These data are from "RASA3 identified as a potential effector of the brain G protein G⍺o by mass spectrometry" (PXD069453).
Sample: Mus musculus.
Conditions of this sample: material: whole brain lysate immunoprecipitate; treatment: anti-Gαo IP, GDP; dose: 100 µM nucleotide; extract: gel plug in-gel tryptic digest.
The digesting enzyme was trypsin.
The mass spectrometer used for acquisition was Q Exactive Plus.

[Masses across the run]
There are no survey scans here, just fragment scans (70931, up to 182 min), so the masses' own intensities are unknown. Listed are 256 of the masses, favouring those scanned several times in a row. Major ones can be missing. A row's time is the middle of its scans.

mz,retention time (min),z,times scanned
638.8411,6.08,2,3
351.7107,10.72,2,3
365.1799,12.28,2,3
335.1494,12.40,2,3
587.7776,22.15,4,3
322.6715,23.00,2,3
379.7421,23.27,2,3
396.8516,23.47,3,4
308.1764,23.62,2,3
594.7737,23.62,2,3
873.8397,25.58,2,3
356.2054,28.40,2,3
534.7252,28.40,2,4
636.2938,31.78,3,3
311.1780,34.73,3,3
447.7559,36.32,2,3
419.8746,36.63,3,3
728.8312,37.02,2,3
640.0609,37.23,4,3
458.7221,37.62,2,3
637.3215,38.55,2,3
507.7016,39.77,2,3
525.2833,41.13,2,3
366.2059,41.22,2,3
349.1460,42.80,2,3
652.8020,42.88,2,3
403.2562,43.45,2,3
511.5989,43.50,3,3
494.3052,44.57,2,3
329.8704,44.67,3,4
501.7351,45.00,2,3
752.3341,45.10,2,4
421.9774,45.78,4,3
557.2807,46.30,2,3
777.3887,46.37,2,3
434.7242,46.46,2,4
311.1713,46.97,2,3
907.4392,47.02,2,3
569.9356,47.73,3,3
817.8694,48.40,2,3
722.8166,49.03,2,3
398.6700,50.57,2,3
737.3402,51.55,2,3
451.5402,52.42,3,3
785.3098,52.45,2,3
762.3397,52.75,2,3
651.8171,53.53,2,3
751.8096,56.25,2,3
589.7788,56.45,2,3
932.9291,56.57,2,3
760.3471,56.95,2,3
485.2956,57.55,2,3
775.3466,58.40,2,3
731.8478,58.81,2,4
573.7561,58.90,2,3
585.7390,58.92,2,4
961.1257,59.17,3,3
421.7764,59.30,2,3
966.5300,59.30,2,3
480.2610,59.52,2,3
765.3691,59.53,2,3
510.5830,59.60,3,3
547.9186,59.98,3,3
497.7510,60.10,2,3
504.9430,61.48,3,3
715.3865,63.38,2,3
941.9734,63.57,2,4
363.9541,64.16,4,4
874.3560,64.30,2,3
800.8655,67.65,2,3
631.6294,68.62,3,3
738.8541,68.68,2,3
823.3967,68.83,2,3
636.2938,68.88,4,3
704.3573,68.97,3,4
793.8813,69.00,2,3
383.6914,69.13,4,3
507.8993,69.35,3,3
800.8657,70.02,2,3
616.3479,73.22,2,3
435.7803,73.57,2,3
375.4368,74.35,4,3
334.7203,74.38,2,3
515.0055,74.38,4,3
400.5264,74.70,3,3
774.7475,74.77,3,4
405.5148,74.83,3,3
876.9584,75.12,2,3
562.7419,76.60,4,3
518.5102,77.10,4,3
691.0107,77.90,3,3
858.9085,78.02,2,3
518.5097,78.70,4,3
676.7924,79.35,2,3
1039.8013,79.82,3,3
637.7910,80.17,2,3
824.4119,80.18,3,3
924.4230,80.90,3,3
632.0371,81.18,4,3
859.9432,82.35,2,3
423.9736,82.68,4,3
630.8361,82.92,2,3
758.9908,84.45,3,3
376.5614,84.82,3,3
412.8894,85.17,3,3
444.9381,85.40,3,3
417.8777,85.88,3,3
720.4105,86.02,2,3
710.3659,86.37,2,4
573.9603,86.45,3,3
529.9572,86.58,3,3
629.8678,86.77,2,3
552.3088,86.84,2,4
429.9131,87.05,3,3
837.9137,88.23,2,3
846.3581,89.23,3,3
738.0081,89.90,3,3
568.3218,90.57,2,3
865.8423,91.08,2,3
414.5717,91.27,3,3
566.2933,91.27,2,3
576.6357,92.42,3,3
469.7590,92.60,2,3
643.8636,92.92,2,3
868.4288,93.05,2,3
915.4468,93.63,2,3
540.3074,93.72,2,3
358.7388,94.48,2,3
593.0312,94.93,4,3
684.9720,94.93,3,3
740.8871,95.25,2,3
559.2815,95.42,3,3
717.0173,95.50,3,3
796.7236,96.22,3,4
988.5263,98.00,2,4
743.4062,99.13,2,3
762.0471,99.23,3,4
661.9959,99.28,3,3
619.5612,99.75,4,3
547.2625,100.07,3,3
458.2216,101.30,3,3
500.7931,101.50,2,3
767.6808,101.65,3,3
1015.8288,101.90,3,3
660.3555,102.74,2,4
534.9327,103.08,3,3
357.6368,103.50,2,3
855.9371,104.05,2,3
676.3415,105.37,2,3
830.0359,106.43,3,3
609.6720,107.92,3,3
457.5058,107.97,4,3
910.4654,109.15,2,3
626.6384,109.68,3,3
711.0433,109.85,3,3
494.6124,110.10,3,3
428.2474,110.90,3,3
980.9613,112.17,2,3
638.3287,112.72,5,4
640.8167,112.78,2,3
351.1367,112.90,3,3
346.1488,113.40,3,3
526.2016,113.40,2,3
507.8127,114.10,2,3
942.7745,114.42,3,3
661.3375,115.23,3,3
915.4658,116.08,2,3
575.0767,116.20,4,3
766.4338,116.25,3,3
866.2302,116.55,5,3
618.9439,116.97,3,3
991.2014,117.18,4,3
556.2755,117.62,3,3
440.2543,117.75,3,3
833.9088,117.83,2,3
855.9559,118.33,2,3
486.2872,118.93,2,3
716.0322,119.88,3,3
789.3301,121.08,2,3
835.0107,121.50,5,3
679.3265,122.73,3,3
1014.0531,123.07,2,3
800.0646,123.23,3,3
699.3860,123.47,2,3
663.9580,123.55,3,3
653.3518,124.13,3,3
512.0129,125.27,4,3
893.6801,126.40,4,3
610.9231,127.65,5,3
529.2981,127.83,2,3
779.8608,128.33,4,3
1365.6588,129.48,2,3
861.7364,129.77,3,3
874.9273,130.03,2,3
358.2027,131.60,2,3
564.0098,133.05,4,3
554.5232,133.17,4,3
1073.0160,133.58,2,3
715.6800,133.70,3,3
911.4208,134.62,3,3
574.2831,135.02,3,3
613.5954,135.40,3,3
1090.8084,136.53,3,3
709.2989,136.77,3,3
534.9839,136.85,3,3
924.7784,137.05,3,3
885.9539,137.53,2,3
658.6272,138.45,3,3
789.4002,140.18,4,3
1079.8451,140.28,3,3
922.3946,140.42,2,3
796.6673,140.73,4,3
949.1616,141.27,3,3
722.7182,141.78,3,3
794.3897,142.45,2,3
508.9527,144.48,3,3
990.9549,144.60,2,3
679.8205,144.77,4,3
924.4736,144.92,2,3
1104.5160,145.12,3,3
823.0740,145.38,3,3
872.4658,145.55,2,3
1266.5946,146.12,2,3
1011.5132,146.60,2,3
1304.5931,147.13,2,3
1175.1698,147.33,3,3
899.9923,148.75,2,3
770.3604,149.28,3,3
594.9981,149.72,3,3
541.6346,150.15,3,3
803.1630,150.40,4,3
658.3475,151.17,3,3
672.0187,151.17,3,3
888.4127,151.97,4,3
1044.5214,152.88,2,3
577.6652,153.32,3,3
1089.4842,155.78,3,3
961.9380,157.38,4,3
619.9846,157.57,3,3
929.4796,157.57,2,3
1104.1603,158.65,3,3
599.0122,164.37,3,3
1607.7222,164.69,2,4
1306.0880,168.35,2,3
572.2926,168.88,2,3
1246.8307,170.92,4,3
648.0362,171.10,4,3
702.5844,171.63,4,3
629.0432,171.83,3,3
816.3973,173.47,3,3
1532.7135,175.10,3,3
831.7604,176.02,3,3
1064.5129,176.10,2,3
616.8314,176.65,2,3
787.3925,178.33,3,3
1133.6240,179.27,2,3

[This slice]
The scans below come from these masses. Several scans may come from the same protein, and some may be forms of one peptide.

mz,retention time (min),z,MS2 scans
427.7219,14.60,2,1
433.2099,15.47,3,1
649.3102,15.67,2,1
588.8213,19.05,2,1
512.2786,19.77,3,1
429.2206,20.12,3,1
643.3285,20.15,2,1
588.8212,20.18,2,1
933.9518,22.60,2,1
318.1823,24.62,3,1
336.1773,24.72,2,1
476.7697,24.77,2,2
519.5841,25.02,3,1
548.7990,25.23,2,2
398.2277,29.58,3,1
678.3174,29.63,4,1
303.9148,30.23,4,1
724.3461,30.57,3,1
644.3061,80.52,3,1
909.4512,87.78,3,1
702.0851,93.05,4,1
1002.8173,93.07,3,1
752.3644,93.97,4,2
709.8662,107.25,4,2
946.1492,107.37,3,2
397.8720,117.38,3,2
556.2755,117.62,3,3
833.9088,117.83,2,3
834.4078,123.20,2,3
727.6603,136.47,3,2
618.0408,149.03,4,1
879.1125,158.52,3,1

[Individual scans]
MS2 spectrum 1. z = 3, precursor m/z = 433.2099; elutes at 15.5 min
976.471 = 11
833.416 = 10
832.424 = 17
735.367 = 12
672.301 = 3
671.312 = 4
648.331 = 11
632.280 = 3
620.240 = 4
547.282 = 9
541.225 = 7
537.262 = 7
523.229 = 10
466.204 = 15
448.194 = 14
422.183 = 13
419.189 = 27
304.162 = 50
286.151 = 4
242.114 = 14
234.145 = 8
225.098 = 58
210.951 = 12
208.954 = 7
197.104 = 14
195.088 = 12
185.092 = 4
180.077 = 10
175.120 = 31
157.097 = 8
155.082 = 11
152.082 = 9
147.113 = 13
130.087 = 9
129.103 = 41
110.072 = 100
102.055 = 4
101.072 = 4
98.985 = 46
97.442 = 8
Labelled peaks: 110.072: imm. H; 225.098: b2; 304.162: y2; 175.120: y1; 419.189: y3; 832.424: y7; 466.204: b5; 197.104: a2; 242.114: int(SPG); 448.194: b5-H2O; 735.367: y6; 155.082: int(PG); 648.331: y5; 976.471: y9; 547.282: y4; 157.097: int(SP-CO); 537.262: y10 2+; 185.092: int(SP); 102.055: imm. E; 286.151: y2-H2O; 632.280: b7-H2O
Call: HSPGSPSTKN(deam)ER (99%)
Source protein: Ankyrin-2 (Ank2, Q8C8R3)

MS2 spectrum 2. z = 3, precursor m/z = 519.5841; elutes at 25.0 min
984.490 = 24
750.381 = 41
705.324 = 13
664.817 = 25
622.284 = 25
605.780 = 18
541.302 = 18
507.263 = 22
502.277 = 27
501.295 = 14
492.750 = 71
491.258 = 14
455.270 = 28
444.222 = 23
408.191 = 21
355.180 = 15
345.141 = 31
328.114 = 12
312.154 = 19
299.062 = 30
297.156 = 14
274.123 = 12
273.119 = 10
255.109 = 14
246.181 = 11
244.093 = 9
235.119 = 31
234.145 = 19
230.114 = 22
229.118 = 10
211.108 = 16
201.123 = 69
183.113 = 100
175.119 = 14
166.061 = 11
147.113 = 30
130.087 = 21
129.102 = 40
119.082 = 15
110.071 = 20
Labelled peaks: 492.750: y8 2+; 201.123: a2; 750.381: y6; 129.102: y1-H2O; 345.141: int(TQD); 235.119: int(PH); 147.113: y1; 622.284: y5; 664.817: y11 2+; 984.490: y8; 444.222: y7 2+; 230.114: int(TQ); 507.263: y4; 408.191: y3; 130.087: y1-NH3; 110.071: imm. H; 234.145: y2; 312.154: b3-H2O; 605.780: y10-NH3 2+; 211.108: b2-H2O; 274.123: int(VC(pam)); 229.118: b2; 244.093: int(QD)
Call: EVTQDPHKDVC(pam)SK (90%)
Source protein: Ankyrin-2 (Ank2, Q8C8R3)

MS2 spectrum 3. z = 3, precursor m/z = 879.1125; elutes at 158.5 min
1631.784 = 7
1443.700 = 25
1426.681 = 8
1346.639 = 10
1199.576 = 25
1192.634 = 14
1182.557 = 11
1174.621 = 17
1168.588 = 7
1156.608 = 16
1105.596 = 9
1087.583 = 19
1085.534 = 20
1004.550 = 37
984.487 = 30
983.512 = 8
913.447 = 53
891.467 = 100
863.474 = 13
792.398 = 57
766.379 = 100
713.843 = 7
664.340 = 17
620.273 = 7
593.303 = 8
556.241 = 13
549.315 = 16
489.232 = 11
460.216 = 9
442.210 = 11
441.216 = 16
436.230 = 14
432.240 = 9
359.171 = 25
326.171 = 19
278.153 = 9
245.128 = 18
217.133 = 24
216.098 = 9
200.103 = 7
Labelled peaks: 766.379: y6; 891.467: b8; 792.398: b7; 913.447: y7; 1004.550: b9; 984.487: y8; 1199.576: y10; 359.171: int(PFN); 1443.700: y12; 217.133: int(PF-CO); 1085.534: y9; 326.171: int(PLD); 1087.583: b10-H2O; 245.128: int(PF); 664.340: b6; 1174.621: b11-H2O; 441.216: y3; 549.315: b5; 1192.634: b11; 436.230: b4; 556.241: y4; 863.474: a8; 489.232: int(PLDY); 1182.557: y10-NH3; 1346.639: y11; 216.098: int(NT); 278.153: y2; 460.216: int(PFNT); 1105.596: b10; 1426.681: y12-NH3; 200.103: b2; 620.273: int(PLDYM); 713.843: y12-NH3 2+; 1631.784: y14
Call: AQVHLDQVITSPFNTAFPLDYMK (99%)
Source protein: Ankyrin-2 (Ank2, Q8C8R3)

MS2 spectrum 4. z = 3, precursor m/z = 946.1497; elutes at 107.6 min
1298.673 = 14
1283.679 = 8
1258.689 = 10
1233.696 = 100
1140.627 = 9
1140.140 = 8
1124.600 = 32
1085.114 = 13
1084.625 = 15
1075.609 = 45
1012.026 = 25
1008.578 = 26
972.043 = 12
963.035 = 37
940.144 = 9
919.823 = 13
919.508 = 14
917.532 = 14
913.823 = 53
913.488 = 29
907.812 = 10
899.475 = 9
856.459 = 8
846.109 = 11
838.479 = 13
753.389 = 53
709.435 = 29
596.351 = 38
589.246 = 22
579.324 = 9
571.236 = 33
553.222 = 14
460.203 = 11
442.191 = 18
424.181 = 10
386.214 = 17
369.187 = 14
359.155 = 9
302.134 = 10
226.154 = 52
Labelled peaks: 1233.696: y11; 913.823: p-H3PO4 3+ isotope; 753.389: b15-H3PO4 2+; 226.154: int(PK); 1075.609: y20-H3PO4 2+; 596.351: y5; 963.035: y18-H3PO4 2+; 571.236: b6-H2O; 1124.600: y20 2+; 709.435: y6; 913.488: p-H3PO4 3+; 1008.578: y9; 1012.026: y18 2+; 589.246: b6; 442.191: b5-H2O; 386.214: y3; 369.187: y3-NH3; 838.479: y7; 460.203: b5; 302.134: b3; 899.475: y16 2+; 940.144: p-H2O 3+; 579.324: y5-NH3; 359.155: b4; 1283.679: y24-H3PO4 2+; 1140.140: y21-H3PO4 2+
Call: TAEGTEPKPQGAIRS(ph)PQGLELPLPNR (98%)
Source protein: Ankyrin-2 (Ank2, Q8C8R3)

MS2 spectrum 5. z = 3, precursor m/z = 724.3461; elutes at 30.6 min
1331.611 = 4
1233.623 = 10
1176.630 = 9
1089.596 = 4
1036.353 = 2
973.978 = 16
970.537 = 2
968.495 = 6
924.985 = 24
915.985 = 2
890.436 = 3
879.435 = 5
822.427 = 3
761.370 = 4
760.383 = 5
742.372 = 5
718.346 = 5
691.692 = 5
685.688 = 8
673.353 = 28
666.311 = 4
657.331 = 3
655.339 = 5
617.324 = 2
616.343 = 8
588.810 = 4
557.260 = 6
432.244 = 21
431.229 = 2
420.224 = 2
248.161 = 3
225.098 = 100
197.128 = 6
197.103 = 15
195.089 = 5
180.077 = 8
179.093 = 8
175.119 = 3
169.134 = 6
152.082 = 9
Labelled peaks: 225.098: b2; 673.353: y7; 924.985: y18-H3PO4 2+; 432.244: y4; 973.978: y18 2+; 197.103: a2; 1233.623: y12-H3PO4; 1176.630: b11-H2O; 616.343: int(PVFSGK); 197.128: int(PV); 169.134: int(PV-CO); 968.495: y19-H3PO4 2+; 879.435: y9-H3PO4; 655.339: y7-H2O; 718.346: p-H2O 3+; 691.692: p-H3PO4 3+; 742.372: y8-H3PO4; 1331.611: y12; 588.810: b11-H2O 2+; 666.311: y12 2+; 248.161: y2; 657.331: b12-H2O 2+; 822.427: b8-H2O; 431.229: int(SPVF); 617.324: y12-H3PO4 2+; 420.224: int(FSGK)
Call: HSPVFSGKPEKHS(ph)PGSPSTK (45%)
Source protein: Ankyrin-2 (Ank2, Q8C8R3), if the peptide is right

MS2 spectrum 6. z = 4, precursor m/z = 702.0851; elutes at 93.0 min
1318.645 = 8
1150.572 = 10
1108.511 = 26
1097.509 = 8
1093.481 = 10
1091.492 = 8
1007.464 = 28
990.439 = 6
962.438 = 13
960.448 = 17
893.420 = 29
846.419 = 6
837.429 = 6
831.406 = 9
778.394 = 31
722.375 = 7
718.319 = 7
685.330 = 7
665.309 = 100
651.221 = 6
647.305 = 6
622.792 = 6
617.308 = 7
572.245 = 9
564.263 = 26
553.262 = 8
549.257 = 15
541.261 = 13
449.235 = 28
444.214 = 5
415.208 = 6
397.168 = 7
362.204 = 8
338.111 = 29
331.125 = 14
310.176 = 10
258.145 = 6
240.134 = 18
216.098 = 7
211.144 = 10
Labelled peaks: 665.309: y6; 778.394: y7; 893.420: y8; 338.111: b3; 449.235: y4; 1007.464: y9; 564.263: y5; 1108.511: y10; 240.134: b3-H3PO4; 331.125: int(TND); 541.261: int(PITND); 211.144: int(LP); 362.204: y3; 1318.645: y12; 553.262: b6-H3PO4; 1091.492: y10-NH3; 216.098: int(TN); 258.145: y2-NH3; 647.305: y6-H2O; 990.439: y9-NH3
Call: VGT(ph)PTDIHSEKELPITNDITDSSQK (70%); else VGTPTDIHS(ph)EKELPITNDITDSSQK (10%)
Same sequence; the site is what is uncertain.
Source protein: Ankyrin-2 (Ank2, Q8C8R3), if the peptide is right

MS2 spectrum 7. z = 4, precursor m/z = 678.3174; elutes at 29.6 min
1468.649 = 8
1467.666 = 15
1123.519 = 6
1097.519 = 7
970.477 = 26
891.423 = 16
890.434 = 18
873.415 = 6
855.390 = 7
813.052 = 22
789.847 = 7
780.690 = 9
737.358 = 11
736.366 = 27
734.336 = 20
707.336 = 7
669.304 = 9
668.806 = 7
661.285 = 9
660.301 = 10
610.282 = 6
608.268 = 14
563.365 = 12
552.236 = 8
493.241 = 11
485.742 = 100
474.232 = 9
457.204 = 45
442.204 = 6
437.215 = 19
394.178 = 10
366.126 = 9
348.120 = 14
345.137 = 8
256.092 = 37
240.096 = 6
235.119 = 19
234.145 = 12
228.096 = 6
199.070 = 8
Labelled peaks: 485.742: y8 2+; 256.092: b3-H2O; 736.366: y6; 970.477: y8; 813.052: y21 3+; 437.215: y7 2+; 235.119: int(PH); 891.423: y15-NH3 2+; 608.268: y5; 234.145: y2; 493.241: y4; 394.178: y3; 780.690: y20 3+; 345.137: int(TQD); 855.390: b23 3+; 707.336: y12 2+; 873.415: y7
Call: GSEPSTEHSQKEVTQDPHKDVC(cam)SK (90%)
Source protein: Ankyrin-2 (Ank2, Q8C8R3)

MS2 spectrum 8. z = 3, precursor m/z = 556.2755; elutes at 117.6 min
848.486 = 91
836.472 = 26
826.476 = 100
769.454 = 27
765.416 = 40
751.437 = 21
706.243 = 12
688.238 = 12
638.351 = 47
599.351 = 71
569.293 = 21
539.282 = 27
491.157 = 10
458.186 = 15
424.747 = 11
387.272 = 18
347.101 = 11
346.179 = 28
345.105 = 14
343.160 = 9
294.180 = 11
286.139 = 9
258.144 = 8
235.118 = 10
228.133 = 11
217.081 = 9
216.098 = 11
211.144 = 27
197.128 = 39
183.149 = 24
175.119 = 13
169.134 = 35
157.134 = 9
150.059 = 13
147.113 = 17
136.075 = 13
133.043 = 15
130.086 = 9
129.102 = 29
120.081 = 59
Labelled peaks: 848.486: y8; 120.081: imm. F; 638.351: y6; 129.102: y1-H2O; 539.282: y5; 751.437: y7; 147.113: y1; 133.043: imm. C(cam); 688.238: b7-H2O; 706.243: b7; 347.101: int(C(cam)GE); 294.180: y2; 424.747: y8 2+; 491.157: b5; 130.086: y1-NH3
Call: GSC(cam)GESQLPLVSSAFK (99%)
Source protein: Ankyrin-2 (Ank2, Q8C8R3)

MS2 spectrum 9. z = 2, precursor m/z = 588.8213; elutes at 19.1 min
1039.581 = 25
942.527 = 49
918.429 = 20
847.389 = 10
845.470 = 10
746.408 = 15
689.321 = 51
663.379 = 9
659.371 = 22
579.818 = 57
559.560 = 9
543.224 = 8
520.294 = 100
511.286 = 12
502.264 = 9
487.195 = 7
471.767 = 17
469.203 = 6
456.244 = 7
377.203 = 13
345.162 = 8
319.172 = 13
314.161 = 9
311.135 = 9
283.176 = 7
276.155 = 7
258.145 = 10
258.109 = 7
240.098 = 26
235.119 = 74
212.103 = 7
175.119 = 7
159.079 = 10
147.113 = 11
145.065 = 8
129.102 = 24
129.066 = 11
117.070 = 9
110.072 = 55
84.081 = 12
Labelled peaks: 520.294: y10 2+; 235.119: b2; 579.818: p-H2O 2+; 110.072: imm. H; 942.527: y9; 1039.581: y10; 129.102: y1-H2O; 659.371: y6; 471.767: y9 2+; 746.408: y7; 377.203: y3; 84.081: imm. K-NH3; 511.286: y10-H2O 2+; 147.113: y1; 258.145: y2-H2O; 845.470: y8; 314.161: b3-H2O; 276.155: y2; 283.176: int(PGK)
Call: HPPVSPGKTEK (99%)
Source protein: Ankyrin-2 (Ank2, Q8C8R3)

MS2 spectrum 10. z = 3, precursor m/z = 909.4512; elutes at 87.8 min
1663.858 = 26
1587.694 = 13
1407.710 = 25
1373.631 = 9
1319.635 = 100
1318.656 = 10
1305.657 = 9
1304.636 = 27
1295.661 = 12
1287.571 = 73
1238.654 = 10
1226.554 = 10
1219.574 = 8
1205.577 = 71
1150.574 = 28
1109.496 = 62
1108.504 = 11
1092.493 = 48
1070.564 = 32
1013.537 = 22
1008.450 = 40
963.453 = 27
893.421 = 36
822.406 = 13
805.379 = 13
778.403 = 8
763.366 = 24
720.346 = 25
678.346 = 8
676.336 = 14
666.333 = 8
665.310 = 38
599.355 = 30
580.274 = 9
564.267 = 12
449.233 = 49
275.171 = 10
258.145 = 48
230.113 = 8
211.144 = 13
Labelled peaks: 1319.635: y12; 1109.496: y10; 449.233: y4; 258.145: b3; 1008.450: y9; 665.310: y6; 893.421: y8; 1407.710: b13; 211.144: int(LP); 564.267: y5; 275.171: y2
Call: VGTPTDIHSEKELPITN(deam)DITDSSQK (90%)
Source protein: Ankyrin-2 (Ank2, Q8C8R3)

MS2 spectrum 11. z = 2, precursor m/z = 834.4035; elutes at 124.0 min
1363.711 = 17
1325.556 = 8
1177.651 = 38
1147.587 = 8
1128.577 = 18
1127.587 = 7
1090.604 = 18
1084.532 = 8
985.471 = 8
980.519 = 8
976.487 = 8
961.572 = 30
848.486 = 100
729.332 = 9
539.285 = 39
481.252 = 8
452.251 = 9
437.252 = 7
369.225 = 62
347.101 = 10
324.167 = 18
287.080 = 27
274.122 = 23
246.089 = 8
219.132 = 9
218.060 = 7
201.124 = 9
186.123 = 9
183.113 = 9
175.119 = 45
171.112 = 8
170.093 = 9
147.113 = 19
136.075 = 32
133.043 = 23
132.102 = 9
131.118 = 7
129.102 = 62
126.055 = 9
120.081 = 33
Compared with scan 8, the neutral mass is about 0.99 Da heavier. The peaks in common include scan 8's y1, y5 and y8.
Labelled peaks: 848.486: y8; 129.102: y1-H2O; 539.285: y5; 1177.651: y11; 120.081: imm. F; 961.572: y9; 287.080: b3-H2O; 133.043: imm. C(cam); 147.113: y1; 1090.604: y10; 1363.711: y13; 347.101: int(C(cam)GE); 452.251: y4; 218.060: int(C(cam)G)
Call: GSC(cam)GESQ(deam)LPLVSSAFK (99%)
Source protein: Ankyrin-2 (Ank2, Q8C8R3)

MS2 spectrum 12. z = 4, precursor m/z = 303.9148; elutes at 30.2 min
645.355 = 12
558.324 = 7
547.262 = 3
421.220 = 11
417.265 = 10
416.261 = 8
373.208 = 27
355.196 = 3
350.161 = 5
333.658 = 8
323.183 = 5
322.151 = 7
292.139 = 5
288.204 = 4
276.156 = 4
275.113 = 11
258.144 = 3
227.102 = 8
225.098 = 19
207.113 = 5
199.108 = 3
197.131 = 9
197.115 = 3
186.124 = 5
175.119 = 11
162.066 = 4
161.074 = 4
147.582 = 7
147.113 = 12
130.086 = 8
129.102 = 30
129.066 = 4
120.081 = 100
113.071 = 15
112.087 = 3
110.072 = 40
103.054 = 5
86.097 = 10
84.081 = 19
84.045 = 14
Labelled peaks: 120.081: imm. F; 110.072: imm. H; 129.102: y1-H2O; 373.208: y3; 225.098: b2; 84.081: imm. K-NH3; 84.045: imm. E-H2O; 645.355: y6; 147.113: y1; 421.220: b4; 227.102: int(PE); 130.086: y1-NH3; 322.151: b3; 558.324: y5; 323.183: y6 2+; 186.124: int(GK); 276.156: y2; 355.196: y3-H2O; 199.108: int(PE-CO); 258.144: y2-H2O
Call: HSPVFSGKPEK (99%)
Source protein: Ankyrin-2 (Ank2, Q8C8R3)

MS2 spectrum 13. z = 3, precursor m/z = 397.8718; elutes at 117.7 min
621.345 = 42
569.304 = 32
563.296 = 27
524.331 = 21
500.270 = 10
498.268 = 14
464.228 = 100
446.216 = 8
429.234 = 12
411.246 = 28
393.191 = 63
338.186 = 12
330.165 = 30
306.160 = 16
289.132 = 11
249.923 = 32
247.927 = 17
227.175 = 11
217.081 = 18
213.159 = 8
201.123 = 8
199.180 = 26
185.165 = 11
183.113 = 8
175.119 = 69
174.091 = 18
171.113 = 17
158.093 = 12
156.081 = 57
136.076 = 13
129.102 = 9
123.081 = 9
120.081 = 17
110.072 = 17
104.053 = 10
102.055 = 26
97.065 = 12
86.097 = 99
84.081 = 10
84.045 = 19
Labelled peaks: 464.228: y4; 86.097: imm. L/I; 175.119: y1; 393.191: y3; 330.165: b3; 563.296: y5; 102.055: imm. E; 84.045: imm. E-H2O; 217.081: b2; 171.113: int(VA); 306.160: y2; 429.234: b4; 158.093: y1-NH3; 185.165: int(LV-CO); 289.132: y2-NH3; 104.053: imm. M; 500.270: b5; 213.159: int(LV); 446.216: y4-H2O
Call: TDLVAEVASMR (99%)
Source protein: Ankyrin-2 (Ank2, Q8C8R3)

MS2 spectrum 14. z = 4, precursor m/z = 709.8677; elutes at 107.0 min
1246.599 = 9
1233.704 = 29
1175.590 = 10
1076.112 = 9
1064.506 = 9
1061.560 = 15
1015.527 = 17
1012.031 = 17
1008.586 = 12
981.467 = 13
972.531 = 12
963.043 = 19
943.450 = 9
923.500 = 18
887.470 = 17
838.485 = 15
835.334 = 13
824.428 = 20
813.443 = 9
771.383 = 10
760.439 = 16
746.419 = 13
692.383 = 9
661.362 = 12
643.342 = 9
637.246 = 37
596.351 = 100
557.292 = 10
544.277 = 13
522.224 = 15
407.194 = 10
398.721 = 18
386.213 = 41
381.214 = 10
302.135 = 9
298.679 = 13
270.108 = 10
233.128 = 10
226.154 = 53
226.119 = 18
Labelled peaks: no assignments
Call: no peptide assigned

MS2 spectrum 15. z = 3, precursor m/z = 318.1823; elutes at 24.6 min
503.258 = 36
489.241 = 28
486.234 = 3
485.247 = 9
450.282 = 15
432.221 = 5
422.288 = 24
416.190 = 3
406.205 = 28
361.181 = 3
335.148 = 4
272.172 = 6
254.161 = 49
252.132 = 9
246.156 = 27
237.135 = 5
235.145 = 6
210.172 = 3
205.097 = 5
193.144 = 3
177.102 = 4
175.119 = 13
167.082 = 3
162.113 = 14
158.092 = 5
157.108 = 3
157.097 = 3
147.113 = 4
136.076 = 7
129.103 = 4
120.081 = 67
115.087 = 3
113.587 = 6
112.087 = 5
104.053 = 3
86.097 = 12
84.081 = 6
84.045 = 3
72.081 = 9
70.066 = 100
Labelled peaks: 70.066: imm. P; 254.161: b2; 503.258: y5; 406.205: y4; 422.288: a4; 450.282: b4; 175.119: y1; 252.132: y5 2+; 485.247: y5-H2O; 72.081: imm. V; 237.135: b2-NH3; 112.087: imm. R-NH3; 158.092: y1-NH3; 486.234: y5-NH3; 157.108: y1-H2O
Call: RPPVPSSGR (99%)
Source protein: Ankyrin-2 (Ank2, Q8C8R3)

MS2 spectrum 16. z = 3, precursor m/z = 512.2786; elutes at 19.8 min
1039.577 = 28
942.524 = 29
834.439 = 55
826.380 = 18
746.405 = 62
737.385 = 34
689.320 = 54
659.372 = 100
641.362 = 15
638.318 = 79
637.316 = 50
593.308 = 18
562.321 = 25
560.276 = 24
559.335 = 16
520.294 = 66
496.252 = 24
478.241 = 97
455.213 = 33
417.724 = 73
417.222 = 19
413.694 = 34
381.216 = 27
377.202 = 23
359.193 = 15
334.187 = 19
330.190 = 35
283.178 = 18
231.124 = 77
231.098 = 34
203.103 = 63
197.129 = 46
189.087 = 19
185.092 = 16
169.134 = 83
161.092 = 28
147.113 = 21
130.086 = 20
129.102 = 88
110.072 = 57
Compared with scan 9, this peptide measures about 358.19 Da heavier. The peaks in common include that scan's y1, y3, y6, y7, y9, y10 and y10 2+. Shifted by that mass: scan 9's b2 to 593.308 (b5 here).
Labelled peaks: 659.372: y6; 478.241: b4-H2O; 129.102: y1-H2O; 169.134: int(PV-CO); 520.294: y10 2+; 203.103: a2; 746.405: y7; 110.072: imm. H; 197.129: int(PV); 330.190: y6 2+; 231.098: b2; 942.524: y9; 1039.577: y10; 381.216: int(PPVS); 562.321: y5; 496.252: b4; 377.202: y3; 147.113: y1; 130.086: y1-NH3; 283.178: int(PGK); 593.308: b5; 185.092: int(SP); 359.193: b3; 641.362: y6-H2O
Call: TEKHPPVSPGKTEK (99%)
Source protein: Ankyrin-2 (Ank2, Q8C8R3)

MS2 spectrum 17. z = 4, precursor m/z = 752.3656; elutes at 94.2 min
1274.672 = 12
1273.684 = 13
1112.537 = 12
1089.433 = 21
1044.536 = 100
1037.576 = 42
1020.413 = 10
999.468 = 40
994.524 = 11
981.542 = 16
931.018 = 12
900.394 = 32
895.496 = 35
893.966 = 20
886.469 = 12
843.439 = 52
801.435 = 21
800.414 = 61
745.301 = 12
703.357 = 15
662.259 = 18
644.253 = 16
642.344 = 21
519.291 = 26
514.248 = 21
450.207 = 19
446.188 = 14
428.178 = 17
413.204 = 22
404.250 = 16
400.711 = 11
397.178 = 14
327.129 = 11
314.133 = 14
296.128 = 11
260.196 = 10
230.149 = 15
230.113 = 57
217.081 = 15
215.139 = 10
Labelled peaks: 1044.536: y10; 800.414: y8; 230.113: b2; 843.439: y16 2+; 413.204: int(PSEV); 1089.433: b10-H2O; 514.248: int(PSEVT); 642.344: int(PSEVTK); 893.966: y17 2+; 662.259: b6; 428.178: b4-H2O; 644.253: b6-H2O; 404.250: y4; 217.081: int(SE); 230.149: int(TK); 703.357: y7; 314.133: int(PSE); 446.188: b4; 1273.684: y12; 745.301: b7-H2O; 400.711: y8 2+; 215.139: int(LT); 1020.413: b9
Call: TQSESETQESLTPSEVTKPFPPSDASVK (90%)
Source protein: Ankyrin-2 (Ank2, Q8C8R3)

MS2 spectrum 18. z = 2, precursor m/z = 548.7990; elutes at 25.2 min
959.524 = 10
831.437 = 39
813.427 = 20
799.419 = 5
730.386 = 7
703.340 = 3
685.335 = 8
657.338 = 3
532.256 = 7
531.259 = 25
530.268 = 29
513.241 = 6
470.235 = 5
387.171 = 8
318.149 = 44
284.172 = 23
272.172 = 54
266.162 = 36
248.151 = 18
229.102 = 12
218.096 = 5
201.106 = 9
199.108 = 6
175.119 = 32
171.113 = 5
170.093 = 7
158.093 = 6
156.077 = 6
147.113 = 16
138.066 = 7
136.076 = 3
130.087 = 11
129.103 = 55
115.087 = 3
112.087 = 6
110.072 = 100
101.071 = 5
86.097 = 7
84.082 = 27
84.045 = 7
Labelled peaks: 110.072: imm. H; 129.103: y1-H2O; 831.437: y7; 266.162: b2; 84.082: imm. K-NH3; 284.172: y2; 813.427: b7; 248.151: b2-H2O; 147.113: y1; 130.087: y1-NH3; 959.524: y8; 86.097: imm. L/I; 730.386: y6; 84.045: imm. E-H2O; 171.113: int(GL)
Call: HKTGLFEHK (99%)
Source protein: Ankyrin-2 (Ank2, Q8C8R3)

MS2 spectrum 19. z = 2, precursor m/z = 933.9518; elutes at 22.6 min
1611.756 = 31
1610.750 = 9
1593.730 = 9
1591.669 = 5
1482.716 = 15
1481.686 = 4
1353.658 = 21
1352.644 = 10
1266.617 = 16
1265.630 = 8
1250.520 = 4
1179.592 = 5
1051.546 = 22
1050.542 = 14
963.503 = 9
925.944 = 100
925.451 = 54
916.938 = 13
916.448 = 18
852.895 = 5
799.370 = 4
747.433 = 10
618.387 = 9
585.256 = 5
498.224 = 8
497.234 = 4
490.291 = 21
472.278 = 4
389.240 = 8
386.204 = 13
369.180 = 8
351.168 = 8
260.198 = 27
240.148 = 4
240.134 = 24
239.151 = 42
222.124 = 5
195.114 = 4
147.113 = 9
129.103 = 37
Labelled peaks: 925.944: p-NH3 2+ isotope; 925.451: p-NH3 2+; 239.151: b2-H2O; 129.103: y1-H2O; 260.198: y2; 240.134: b2-NH3; 490.291: y4; 1050.542: y9; 386.204: b3; 1352.644: y12; 747.433: y6; 963.503: y8; 147.113: y1; 1610.750: y14; 618.387: y5; 1593.730: y14-NH3; 498.224: b4-NH3; 369.180: b3-NH3; 389.240: y3; 1265.630: y11; 585.256: b5-NH3; 799.370: b7-H2O; 1481.686: y13; 472.278: y4-H2O; 497.234: b4-H2O
Call: QKEESSQSSEEKTELK (99%)
Source protein: Ankyrin-2 (Ank2, Q8C8R3)

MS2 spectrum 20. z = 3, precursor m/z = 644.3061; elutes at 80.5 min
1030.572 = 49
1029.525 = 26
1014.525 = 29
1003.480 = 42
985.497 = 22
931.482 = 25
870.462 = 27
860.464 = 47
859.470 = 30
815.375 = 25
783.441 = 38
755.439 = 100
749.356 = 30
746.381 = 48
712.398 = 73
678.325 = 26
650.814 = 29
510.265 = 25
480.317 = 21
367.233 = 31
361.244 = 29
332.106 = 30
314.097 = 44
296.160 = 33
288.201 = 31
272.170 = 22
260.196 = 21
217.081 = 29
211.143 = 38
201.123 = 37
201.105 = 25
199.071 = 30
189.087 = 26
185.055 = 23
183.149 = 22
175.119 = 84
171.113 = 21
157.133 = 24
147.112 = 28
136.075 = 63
Labelled peaks: 314.097: b3-H2O; 332.106: b3; 650.814: y12 2+; 147.112: y1; 870.462: y8; 185.055: b2-H2O; 985.497: y9
Call: DSEVLSPM(ox)ADESLAVSHK (90%)
Source protein: Ankyrin-2 (Ank2, Q8C8R3)

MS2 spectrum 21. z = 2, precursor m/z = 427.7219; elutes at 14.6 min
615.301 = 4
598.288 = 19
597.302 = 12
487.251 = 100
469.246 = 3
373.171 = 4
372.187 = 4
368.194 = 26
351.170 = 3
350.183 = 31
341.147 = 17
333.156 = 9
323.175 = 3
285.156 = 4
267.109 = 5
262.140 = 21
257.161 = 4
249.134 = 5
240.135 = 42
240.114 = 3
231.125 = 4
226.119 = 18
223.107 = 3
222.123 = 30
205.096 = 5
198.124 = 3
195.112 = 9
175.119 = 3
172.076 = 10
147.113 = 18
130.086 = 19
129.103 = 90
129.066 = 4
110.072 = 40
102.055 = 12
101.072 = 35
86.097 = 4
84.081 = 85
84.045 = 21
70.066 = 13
Labelled peaks: 487.251: y4; 129.103: y1-H2O; 84.081: imm. K-NH3; 240.135: b2; 101.072: imm. Q; 350.183: b3-H2O; 222.123: b2-H2O; 368.194: b3; 262.140: y2; 84.045: a1; 598.288: y5-NH3; 130.086: y1-NH3; 147.113: y1; 226.119: int(QP); 341.147: int(PQD); 70.066: imm. P; 597.302: y5-H2O; 372.187: y3-H2O; 373.171: y3-NH3; 257.161: int(KQ); 198.124: int(QP-CO); 223.107: b2-NH3; 469.246: y4-H2O; 351.170: b3-NH3
Call: (pyro)-QKQPQDK (99%)
Source protein: Ankyrin-2 (Ank2, Q8C8R3)

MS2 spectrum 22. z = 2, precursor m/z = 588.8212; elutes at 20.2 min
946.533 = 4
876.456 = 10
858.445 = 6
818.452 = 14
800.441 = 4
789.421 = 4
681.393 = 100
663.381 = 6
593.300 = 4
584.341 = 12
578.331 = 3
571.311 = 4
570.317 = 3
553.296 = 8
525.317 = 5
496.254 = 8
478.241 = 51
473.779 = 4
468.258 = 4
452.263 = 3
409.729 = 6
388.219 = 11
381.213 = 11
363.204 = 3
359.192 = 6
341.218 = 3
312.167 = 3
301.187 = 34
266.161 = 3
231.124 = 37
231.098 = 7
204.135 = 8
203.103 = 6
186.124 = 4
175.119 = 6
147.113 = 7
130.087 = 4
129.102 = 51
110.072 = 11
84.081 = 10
Compared with scan 16, this peptide measures about 358.19 Da lighter. The peaks in common include scan 16's b2, b3, b4, b5 and y1. Shifted by that mass: scan 16's y5 to 204.135 (y2 here), y6 to 301.187 (y3 here), y7 to 388.219 (y4 here), y9 to 584.341 (y6 here), y10 to 681.393 (y7 here).
Labelled peaks: 681.393: y7; 129.102: y1-H2O; 478.241: b4-H2O; 301.187: y3; 818.452: y8; 584.341: y6; 381.213: int(PPVS); 110.072: imm. H; 388.219: y4; 876.456: b8; 84.081: imm. K-NH3; 496.254: b4; 204.135: y2; 147.113: y1; 231.098: b2; 359.192: b3; 663.381: y7-H2O; 858.445: b8-H2O; 203.103: a2; 409.729: y8 2+; 593.300: b5; 473.779: y9 2+; 800.441: y8-H2O; 130.087: y1-NH3; 789.421: b7; 186.124: y2-H2O; 468.258: a4; 266.161: int(KH)
Call: TEKHPPVSPGK (99%)
Source protein: Ankyrin-2 (Ank2, Q8C8R3)

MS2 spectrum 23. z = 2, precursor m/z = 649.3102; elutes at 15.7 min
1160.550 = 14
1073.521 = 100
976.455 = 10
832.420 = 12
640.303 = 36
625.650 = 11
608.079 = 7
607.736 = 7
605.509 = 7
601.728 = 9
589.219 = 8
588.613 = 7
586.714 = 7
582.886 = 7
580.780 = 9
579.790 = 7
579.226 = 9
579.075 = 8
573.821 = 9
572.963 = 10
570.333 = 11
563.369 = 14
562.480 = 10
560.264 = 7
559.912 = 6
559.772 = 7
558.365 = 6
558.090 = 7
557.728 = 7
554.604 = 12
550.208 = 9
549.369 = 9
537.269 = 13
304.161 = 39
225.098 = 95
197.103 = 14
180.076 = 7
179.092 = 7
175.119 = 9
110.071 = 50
Same neutral mass as scan 1, at another charge and at about the same time. Recurring here: scan 1's b2, y1, y2, y7 and y10 2+.
Labelled peaks: 1073.521: y10; 225.098: b2; 110.071: imm. H; 304.161: y2; 640.303: p-H2O 2+; 197.103: a2; 1160.550: y11; 537.269: y10 2+; 832.420: y7; 175.119: y1; 580.780: y11 2+
Call: HSPGSPSTKN(deam)ER (99%)
Source protein: Ankyrin-2 (Ank2, Q8C8R3)

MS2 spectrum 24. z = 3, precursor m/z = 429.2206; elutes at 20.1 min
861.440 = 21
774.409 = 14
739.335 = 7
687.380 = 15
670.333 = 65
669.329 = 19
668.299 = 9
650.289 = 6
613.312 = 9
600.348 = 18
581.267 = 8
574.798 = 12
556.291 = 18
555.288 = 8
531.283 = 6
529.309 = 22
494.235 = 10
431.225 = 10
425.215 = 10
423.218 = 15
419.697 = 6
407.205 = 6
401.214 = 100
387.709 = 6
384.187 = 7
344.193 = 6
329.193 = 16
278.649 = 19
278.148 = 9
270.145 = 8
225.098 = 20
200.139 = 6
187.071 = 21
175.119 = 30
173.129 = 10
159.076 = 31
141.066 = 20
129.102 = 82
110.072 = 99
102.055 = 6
Labelled peaks: 401.214: y3; 110.072: imm. H; 159.076: int(SA); 175.119: y1; 529.309: y4; 861.440: y8; 225.098: b2; 141.066: int(SA-H2O); 600.348: y5; 687.380: y6; 423.218: p-H2O 3+; 774.409: y7; 574.798: y11 2+; 494.235: b5-H2O; 425.215: b4; 431.225: y8 2+; 668.299: b7-H2O; 581.267: b6-H2O; 384.187: y3-NH3; 739.335: b8-H2O; 531.283: y10 2+; 344.193: y6 2+; 407.205: b4-H2O; 200.139: int(AK); 102.055: imm. E; 387.709: y7 2+
Call: HSSLSSSAKPER (99%)
Source protein: Ankyrin-2 (Ank2, Q8C8R3)

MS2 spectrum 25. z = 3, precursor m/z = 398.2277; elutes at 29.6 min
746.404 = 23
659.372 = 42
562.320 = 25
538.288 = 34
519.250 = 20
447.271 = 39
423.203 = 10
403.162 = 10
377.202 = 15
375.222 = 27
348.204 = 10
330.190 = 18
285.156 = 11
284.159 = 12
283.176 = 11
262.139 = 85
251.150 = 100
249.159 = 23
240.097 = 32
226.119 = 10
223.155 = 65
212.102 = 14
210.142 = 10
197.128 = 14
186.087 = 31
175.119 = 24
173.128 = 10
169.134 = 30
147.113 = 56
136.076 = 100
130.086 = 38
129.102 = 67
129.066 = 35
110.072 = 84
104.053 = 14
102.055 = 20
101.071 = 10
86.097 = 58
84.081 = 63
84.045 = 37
Labelled peaks: 251.150: b2; 110.072: imm. H; 129.102: y1-H2O; 223.155: a2; 84.081: imm. K-NH3; 86.097: imm. L/I; 147.113: y1; 659.372: y6; 447.271: b4; 130.086: y1-NH3; 84.045: imm. E-H2O; 169.134: int(PV-CO); 562.320: y5; 746.404: y7; 102.055: imm. E; 330.190: y6 2+; 377.202: y3; 197.128: int(PV); 284.159: int(PVS); 283.176: int(PGK); 348.204: b3
Call: HLPVSPGKTEK (99%)
Source protein: Ankyrin-2 (Ank2, Q8C8R3)

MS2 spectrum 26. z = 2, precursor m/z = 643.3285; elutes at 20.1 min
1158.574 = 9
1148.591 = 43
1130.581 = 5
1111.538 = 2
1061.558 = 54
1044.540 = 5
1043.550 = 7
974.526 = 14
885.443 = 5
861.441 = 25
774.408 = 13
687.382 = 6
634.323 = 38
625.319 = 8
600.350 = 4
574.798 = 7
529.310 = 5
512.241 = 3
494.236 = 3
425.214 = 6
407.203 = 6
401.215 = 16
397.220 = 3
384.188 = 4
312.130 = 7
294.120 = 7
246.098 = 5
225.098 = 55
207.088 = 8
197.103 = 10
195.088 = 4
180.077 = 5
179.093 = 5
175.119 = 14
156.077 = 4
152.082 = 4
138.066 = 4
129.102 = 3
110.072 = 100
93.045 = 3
The same neutral mass as scan 24, in a different charge state and at about the same time. Shared peaks include scan 24's y1, y3, y4, y5, y6, y7, y8 and y11 2+.
Labelled peaks: 110.072: imm. H; 225.098: b2; 1061.558: y10; 1148.591: y11; 634.323: p-H2O 2+; 861.441: y8; 401.215: y3; 974.526: y9; 175.119: y1; 774.408: y7; 197.103: a2; 207.088: b2-H2O; 574.798: y11 2+; 312.130: b3; 1043.550: y10-H2O; 294.120: b3-H2O; 687.382: y6; 407.203: b4-H2O; 425.214: b4; 1130.581: y11-H2O; 529.310: y4; 1044.540: y10-NH3; 885.443: b9; 600.350: y5; 384.188: y3-NH3; 397.220: a4; 494.236: b5-H2O; 512.241: b5; 1111.538: b11
Call: HSSLSSSAKPER (99%)
Source protein: Ankyrin-2 (Ank2, Q8C8R3)

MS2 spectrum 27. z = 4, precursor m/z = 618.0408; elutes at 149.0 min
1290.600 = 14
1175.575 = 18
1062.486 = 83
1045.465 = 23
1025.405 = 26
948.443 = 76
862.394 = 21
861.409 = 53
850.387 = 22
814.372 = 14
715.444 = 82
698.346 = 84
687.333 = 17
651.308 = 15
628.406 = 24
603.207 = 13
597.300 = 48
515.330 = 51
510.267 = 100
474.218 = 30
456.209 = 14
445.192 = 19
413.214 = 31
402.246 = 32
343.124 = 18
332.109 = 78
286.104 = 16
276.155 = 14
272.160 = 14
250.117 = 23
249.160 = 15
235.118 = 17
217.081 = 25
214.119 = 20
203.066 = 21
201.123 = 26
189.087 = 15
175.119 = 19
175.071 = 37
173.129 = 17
Labelled peaks: 510.267: y4; 698.346: y6; 1062.486: y9; 332.109: int(TDD); 948.443: y8; 861.409: y7; 597.300: y5; 175.071: a2; 413.214: y3; 474.218: b5; 217.081: int(TD); 1045.465: y9-NH3; 850.387: b8; 203.066: b2; 214.119: int(VN); 445.192: int(LTDD); 343.124: b4-H2O; 1175.575: y10; 687.333: b7; 235.118: int(PH); 286.104: b3-H2O; 189.087: int(ST); 276.155: y2; 456.209: b5-H2O; 272.160: int(TGL); 1290.600: y11
Call: DSTGLVNYLTDDLNSYTSPHEK (99%)
Source protein: Ankyrin-2 (Ank2, Q8C8R3)

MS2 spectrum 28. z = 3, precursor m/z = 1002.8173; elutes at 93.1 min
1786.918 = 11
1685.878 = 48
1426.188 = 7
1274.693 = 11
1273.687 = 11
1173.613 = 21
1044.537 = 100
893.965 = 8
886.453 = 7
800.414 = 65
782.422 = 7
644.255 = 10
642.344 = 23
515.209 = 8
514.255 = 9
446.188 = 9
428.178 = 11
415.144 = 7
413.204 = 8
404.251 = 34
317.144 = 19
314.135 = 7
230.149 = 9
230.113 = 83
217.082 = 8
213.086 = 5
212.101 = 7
The same neutral mass as scan 17, at another charge. Shared peaks include that scan's b2, b4, y4, y8, y10, y12 and y17 2+.
Labelled peaks: 1044.537: y10; 230.113: b2; 800.414: y8; 1685.878: y16; 404.251: y4; 642.344: int(PSEVTK); 317.144: b3; 1274.693: y12 isotope; 1273.687: y12; 1786.918: y17; 428.178: b4-H2O; 644.255: b6-H2O; 446.188: b4; 230.149: int(TK); 514.255: y10-NH3 2+; 515.209: b5-H2O; 893.965: y17 2+; 217.082: int(SE); 413.204: int(PSEV); 314.135: int(PSE); 212.101: b2-H2O; 213.086: b2-NH3
Call: TQSESETQESLTPSEVTKPFPPSDASVK (90%)
Source protein: Ankyrin-2 (Ank2, Q8C8R3)

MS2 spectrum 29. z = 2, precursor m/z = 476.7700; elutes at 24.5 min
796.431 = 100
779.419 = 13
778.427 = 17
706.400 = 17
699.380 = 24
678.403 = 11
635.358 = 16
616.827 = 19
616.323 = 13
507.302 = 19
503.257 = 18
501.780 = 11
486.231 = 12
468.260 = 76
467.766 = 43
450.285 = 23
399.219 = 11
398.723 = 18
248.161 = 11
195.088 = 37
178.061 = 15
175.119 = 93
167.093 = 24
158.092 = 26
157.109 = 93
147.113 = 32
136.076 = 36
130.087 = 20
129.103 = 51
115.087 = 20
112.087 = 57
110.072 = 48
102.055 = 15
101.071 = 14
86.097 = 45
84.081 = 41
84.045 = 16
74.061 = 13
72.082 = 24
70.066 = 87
Same neutral mass as scan 15, in a different charge state and at about the same time. Recurring here: that scan's b4, y1 and y5.
Labelled peaks: 796.431: y8; 157.109: y1-H2O; 175.119: y1; 70.066: imm. P; 468.260: p-NH3 2+; 112.087: imm. R-NH3; 467.766: p-H2O 2+; 158.092: y1-NH3; 72.082: imm. V; 699.380: y7; 450.285: b4; 503.257: y5; 398.723: y8 2+; 778.427: b8; 486.231: y5-NH3
Call: RPPVPSSGR (99%)
Source protein: Ankyrin-2 (Ank2, Q8C8R3)

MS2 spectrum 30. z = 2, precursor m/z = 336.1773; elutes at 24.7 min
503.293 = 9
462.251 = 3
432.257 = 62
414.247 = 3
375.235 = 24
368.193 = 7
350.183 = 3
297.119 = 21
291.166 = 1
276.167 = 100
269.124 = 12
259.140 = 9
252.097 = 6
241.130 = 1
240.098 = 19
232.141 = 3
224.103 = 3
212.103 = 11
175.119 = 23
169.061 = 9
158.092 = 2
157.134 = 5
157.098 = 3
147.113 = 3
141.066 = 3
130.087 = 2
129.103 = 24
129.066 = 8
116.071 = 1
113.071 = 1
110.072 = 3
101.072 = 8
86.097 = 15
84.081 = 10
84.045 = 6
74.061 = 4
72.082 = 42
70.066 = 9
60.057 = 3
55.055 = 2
Labelled peaks: 276.167: y2; 432.257: y4; 72.082: imm. V; 375.235: y3; 129.103: int(GV-CO); 175.119: y1; 297.119: b4; 240.098: b3; 269.124: a4; 212.103: a3; 169.061: b2; 259.140: y2-NH3; 503.293: y5; 101.072: imm. Q; 129.066: int(GA); 84.045: a1; 74.061: imm. T; 157.098: int(GV); 141.066: a2; 414.247: y4-H2O; 158.092: y1-NH3
Call: (pyro)-QGAGVTR (99%)
Source protein: Ankyrin-2 (Ank2, Q8C8R3)

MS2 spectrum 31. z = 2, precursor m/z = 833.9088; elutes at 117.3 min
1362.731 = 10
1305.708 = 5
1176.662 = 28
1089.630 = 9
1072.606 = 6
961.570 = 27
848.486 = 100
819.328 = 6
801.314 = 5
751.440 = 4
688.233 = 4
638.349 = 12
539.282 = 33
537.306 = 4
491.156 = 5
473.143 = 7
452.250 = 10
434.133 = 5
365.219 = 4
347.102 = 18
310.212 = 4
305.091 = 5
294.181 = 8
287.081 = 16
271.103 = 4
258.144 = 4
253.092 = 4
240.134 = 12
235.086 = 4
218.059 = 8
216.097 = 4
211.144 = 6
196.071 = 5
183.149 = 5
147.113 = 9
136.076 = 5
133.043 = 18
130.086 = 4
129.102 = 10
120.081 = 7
Same neutral mass as scan 8, at another charge and at about the same time. Shared peaks include that scan's b5, y1, y2, y5, y6, y7 and y8.
Labelled peaks: 848.486: y8; 539.282: y5; 1176.662: y11; 961.570: y9; 133.043: imm. C(cam); 347.102: int(C(cam)GE); 287.081: b3-H2O; 638.349: y6; 129.102: y1-H2O; 1362.731: y13; 452.250: y4; 1089.630: y10; 147.113: y1; 294.181: y2; 218.059: int(C(cam)G); 120.081: imm. F; 473.143: b5-H2O; 1072.606: y10-NH3; 819.328: b8; 211.144: int(LP); 801.314: b8-H2O; 1305.708: y12; 305.091: b3; 434.133: int(SC(cam)GE); 491.156: b5; 183.149: int(LP-CO); 365.219: y3; 310.212: int(PLV); 216.097: int(SQ); 751.440: y7; 688.233: b7-H2O; 130.086: y1-NH3
Call: GSC(cam)GESQLPLVSSAFK (99%)
Source protein: Ankyrin-2 (Ank2, Q8C8R3)

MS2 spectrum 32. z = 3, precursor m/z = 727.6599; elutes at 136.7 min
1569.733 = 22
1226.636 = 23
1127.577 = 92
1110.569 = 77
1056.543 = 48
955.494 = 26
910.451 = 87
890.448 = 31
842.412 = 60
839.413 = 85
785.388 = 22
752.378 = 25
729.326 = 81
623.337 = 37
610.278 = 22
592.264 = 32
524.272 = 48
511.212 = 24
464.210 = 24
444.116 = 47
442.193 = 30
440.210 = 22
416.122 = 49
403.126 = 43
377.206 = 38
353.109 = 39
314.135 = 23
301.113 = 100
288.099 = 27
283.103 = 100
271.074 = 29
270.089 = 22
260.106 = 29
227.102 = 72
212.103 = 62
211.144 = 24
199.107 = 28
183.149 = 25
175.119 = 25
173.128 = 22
Labelled peaks: 910.451: y8; 839.413: y7; 1110.569: y10; 416.122: a4; 524.272: y4; 444.116: b4; 377.206: y3; 623.337: y5; 442.193: int(PESQ); 752.378: y6; 314.135: int(PES)
Call: (pyro)-QDGC(cam)PESQSVSLASEVFTEK (90%)
Source protein: Ankyrin-2 (Ank2, Q8C8R3)

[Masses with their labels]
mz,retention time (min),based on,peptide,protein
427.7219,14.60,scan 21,(pyro)-QKQPQDK,Ank2
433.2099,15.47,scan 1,HSPGSPSTKN(deam)ER,Ank2
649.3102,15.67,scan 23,HSPGSPSTKN(deam)ER,Ank2
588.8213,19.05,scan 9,HPPVSPGKTEK,Ank2
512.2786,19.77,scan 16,TEKHPPVSPGKTEK,Ank2
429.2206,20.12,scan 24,HSSLSSSAKPER,Ank2
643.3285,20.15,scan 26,HSSLSSSAKPER,Ank2
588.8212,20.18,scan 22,TEKHPPVSPGK,Ank2
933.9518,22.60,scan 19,QKEESSQSSEEKTELK,Ank2
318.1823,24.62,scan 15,RPPVPSSGR,Ank2
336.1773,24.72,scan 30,(pyro)-QGAGVTR,Ank2
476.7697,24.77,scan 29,RPPVPSSGR,Ank2
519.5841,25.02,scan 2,EVTQDPHKDVC(pam)SK,Ank2
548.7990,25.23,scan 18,HKTGLFEHK,Ank2
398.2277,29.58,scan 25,HLPVSPGKTEK,Ank2
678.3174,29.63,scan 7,GSEPSTEHSQKEVTQDPHKDVC(cam)SK,Ank2
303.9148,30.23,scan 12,HSPVFSGKPEK,Ank2
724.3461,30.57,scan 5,HSPVFSGKPEKHS(ph)PGSPSTK (only a guess),"Ank2, if the peptide is right"
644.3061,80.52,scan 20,DSEVLSPM(ox)ADESLAVSHK,Ank2
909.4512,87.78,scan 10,VGTPTDIHSEKELPITN(deam)DITDSSQK,Ank2
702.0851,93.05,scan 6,VGT(ph)PTDIHSEKELPITNDITDSSQK (uncertain),"Ank2, if the peptide is right"
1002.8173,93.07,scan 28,TQSESETQESLTPSEVTKPFPPSDASVK,Ank2
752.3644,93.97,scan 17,TQSESETQESLTPSEVTKPFPPSDASVK,Ank2
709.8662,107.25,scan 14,unknown,-
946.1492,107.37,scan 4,TAEGTEPKPQGAIRS(ph)PQGLELPLPNR,Ank2
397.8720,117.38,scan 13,TDLVAEVASMR,Ank2
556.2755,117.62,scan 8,GSC(cam)GESQLPLVSSAFK,Ank2
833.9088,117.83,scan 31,GSC(cam)GESQLPLVSSAFK,Ank2
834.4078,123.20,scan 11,GSC(cam)GESQ(deam)LPLVSSAFK,Ank2
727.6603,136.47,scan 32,(pyro)-QDGC(cam)PESQSVSLASEVFTEK,Ank2
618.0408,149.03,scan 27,DSTGLVNYLTDDLNSYTSPHEK,Ank2
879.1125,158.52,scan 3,AQVHLDQVITSPFNTAFPLDYMK,Ank2

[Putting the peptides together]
- Scans 1, 2, 3, 4, 7, 8, 9, 10, 11, 12, 13, 15, 16, 17, 18, 19, 20, 21, 22, 23, 24, 25, 26, 27, 28, 29, 30, 31 and 32: 23 peptides of Ankyrin-2 (Ank2, Q8C8R3). These scans cover residues 1598-1619, 1681-1696, 1791-1802, 1827-1849, 1873-1895, 1921-1931, 1966-1974, 1978-1984, 2125-2147, 2230-2393 and 2455-2465 of its 3898 residues. Scans 5 and 6 may belong here too.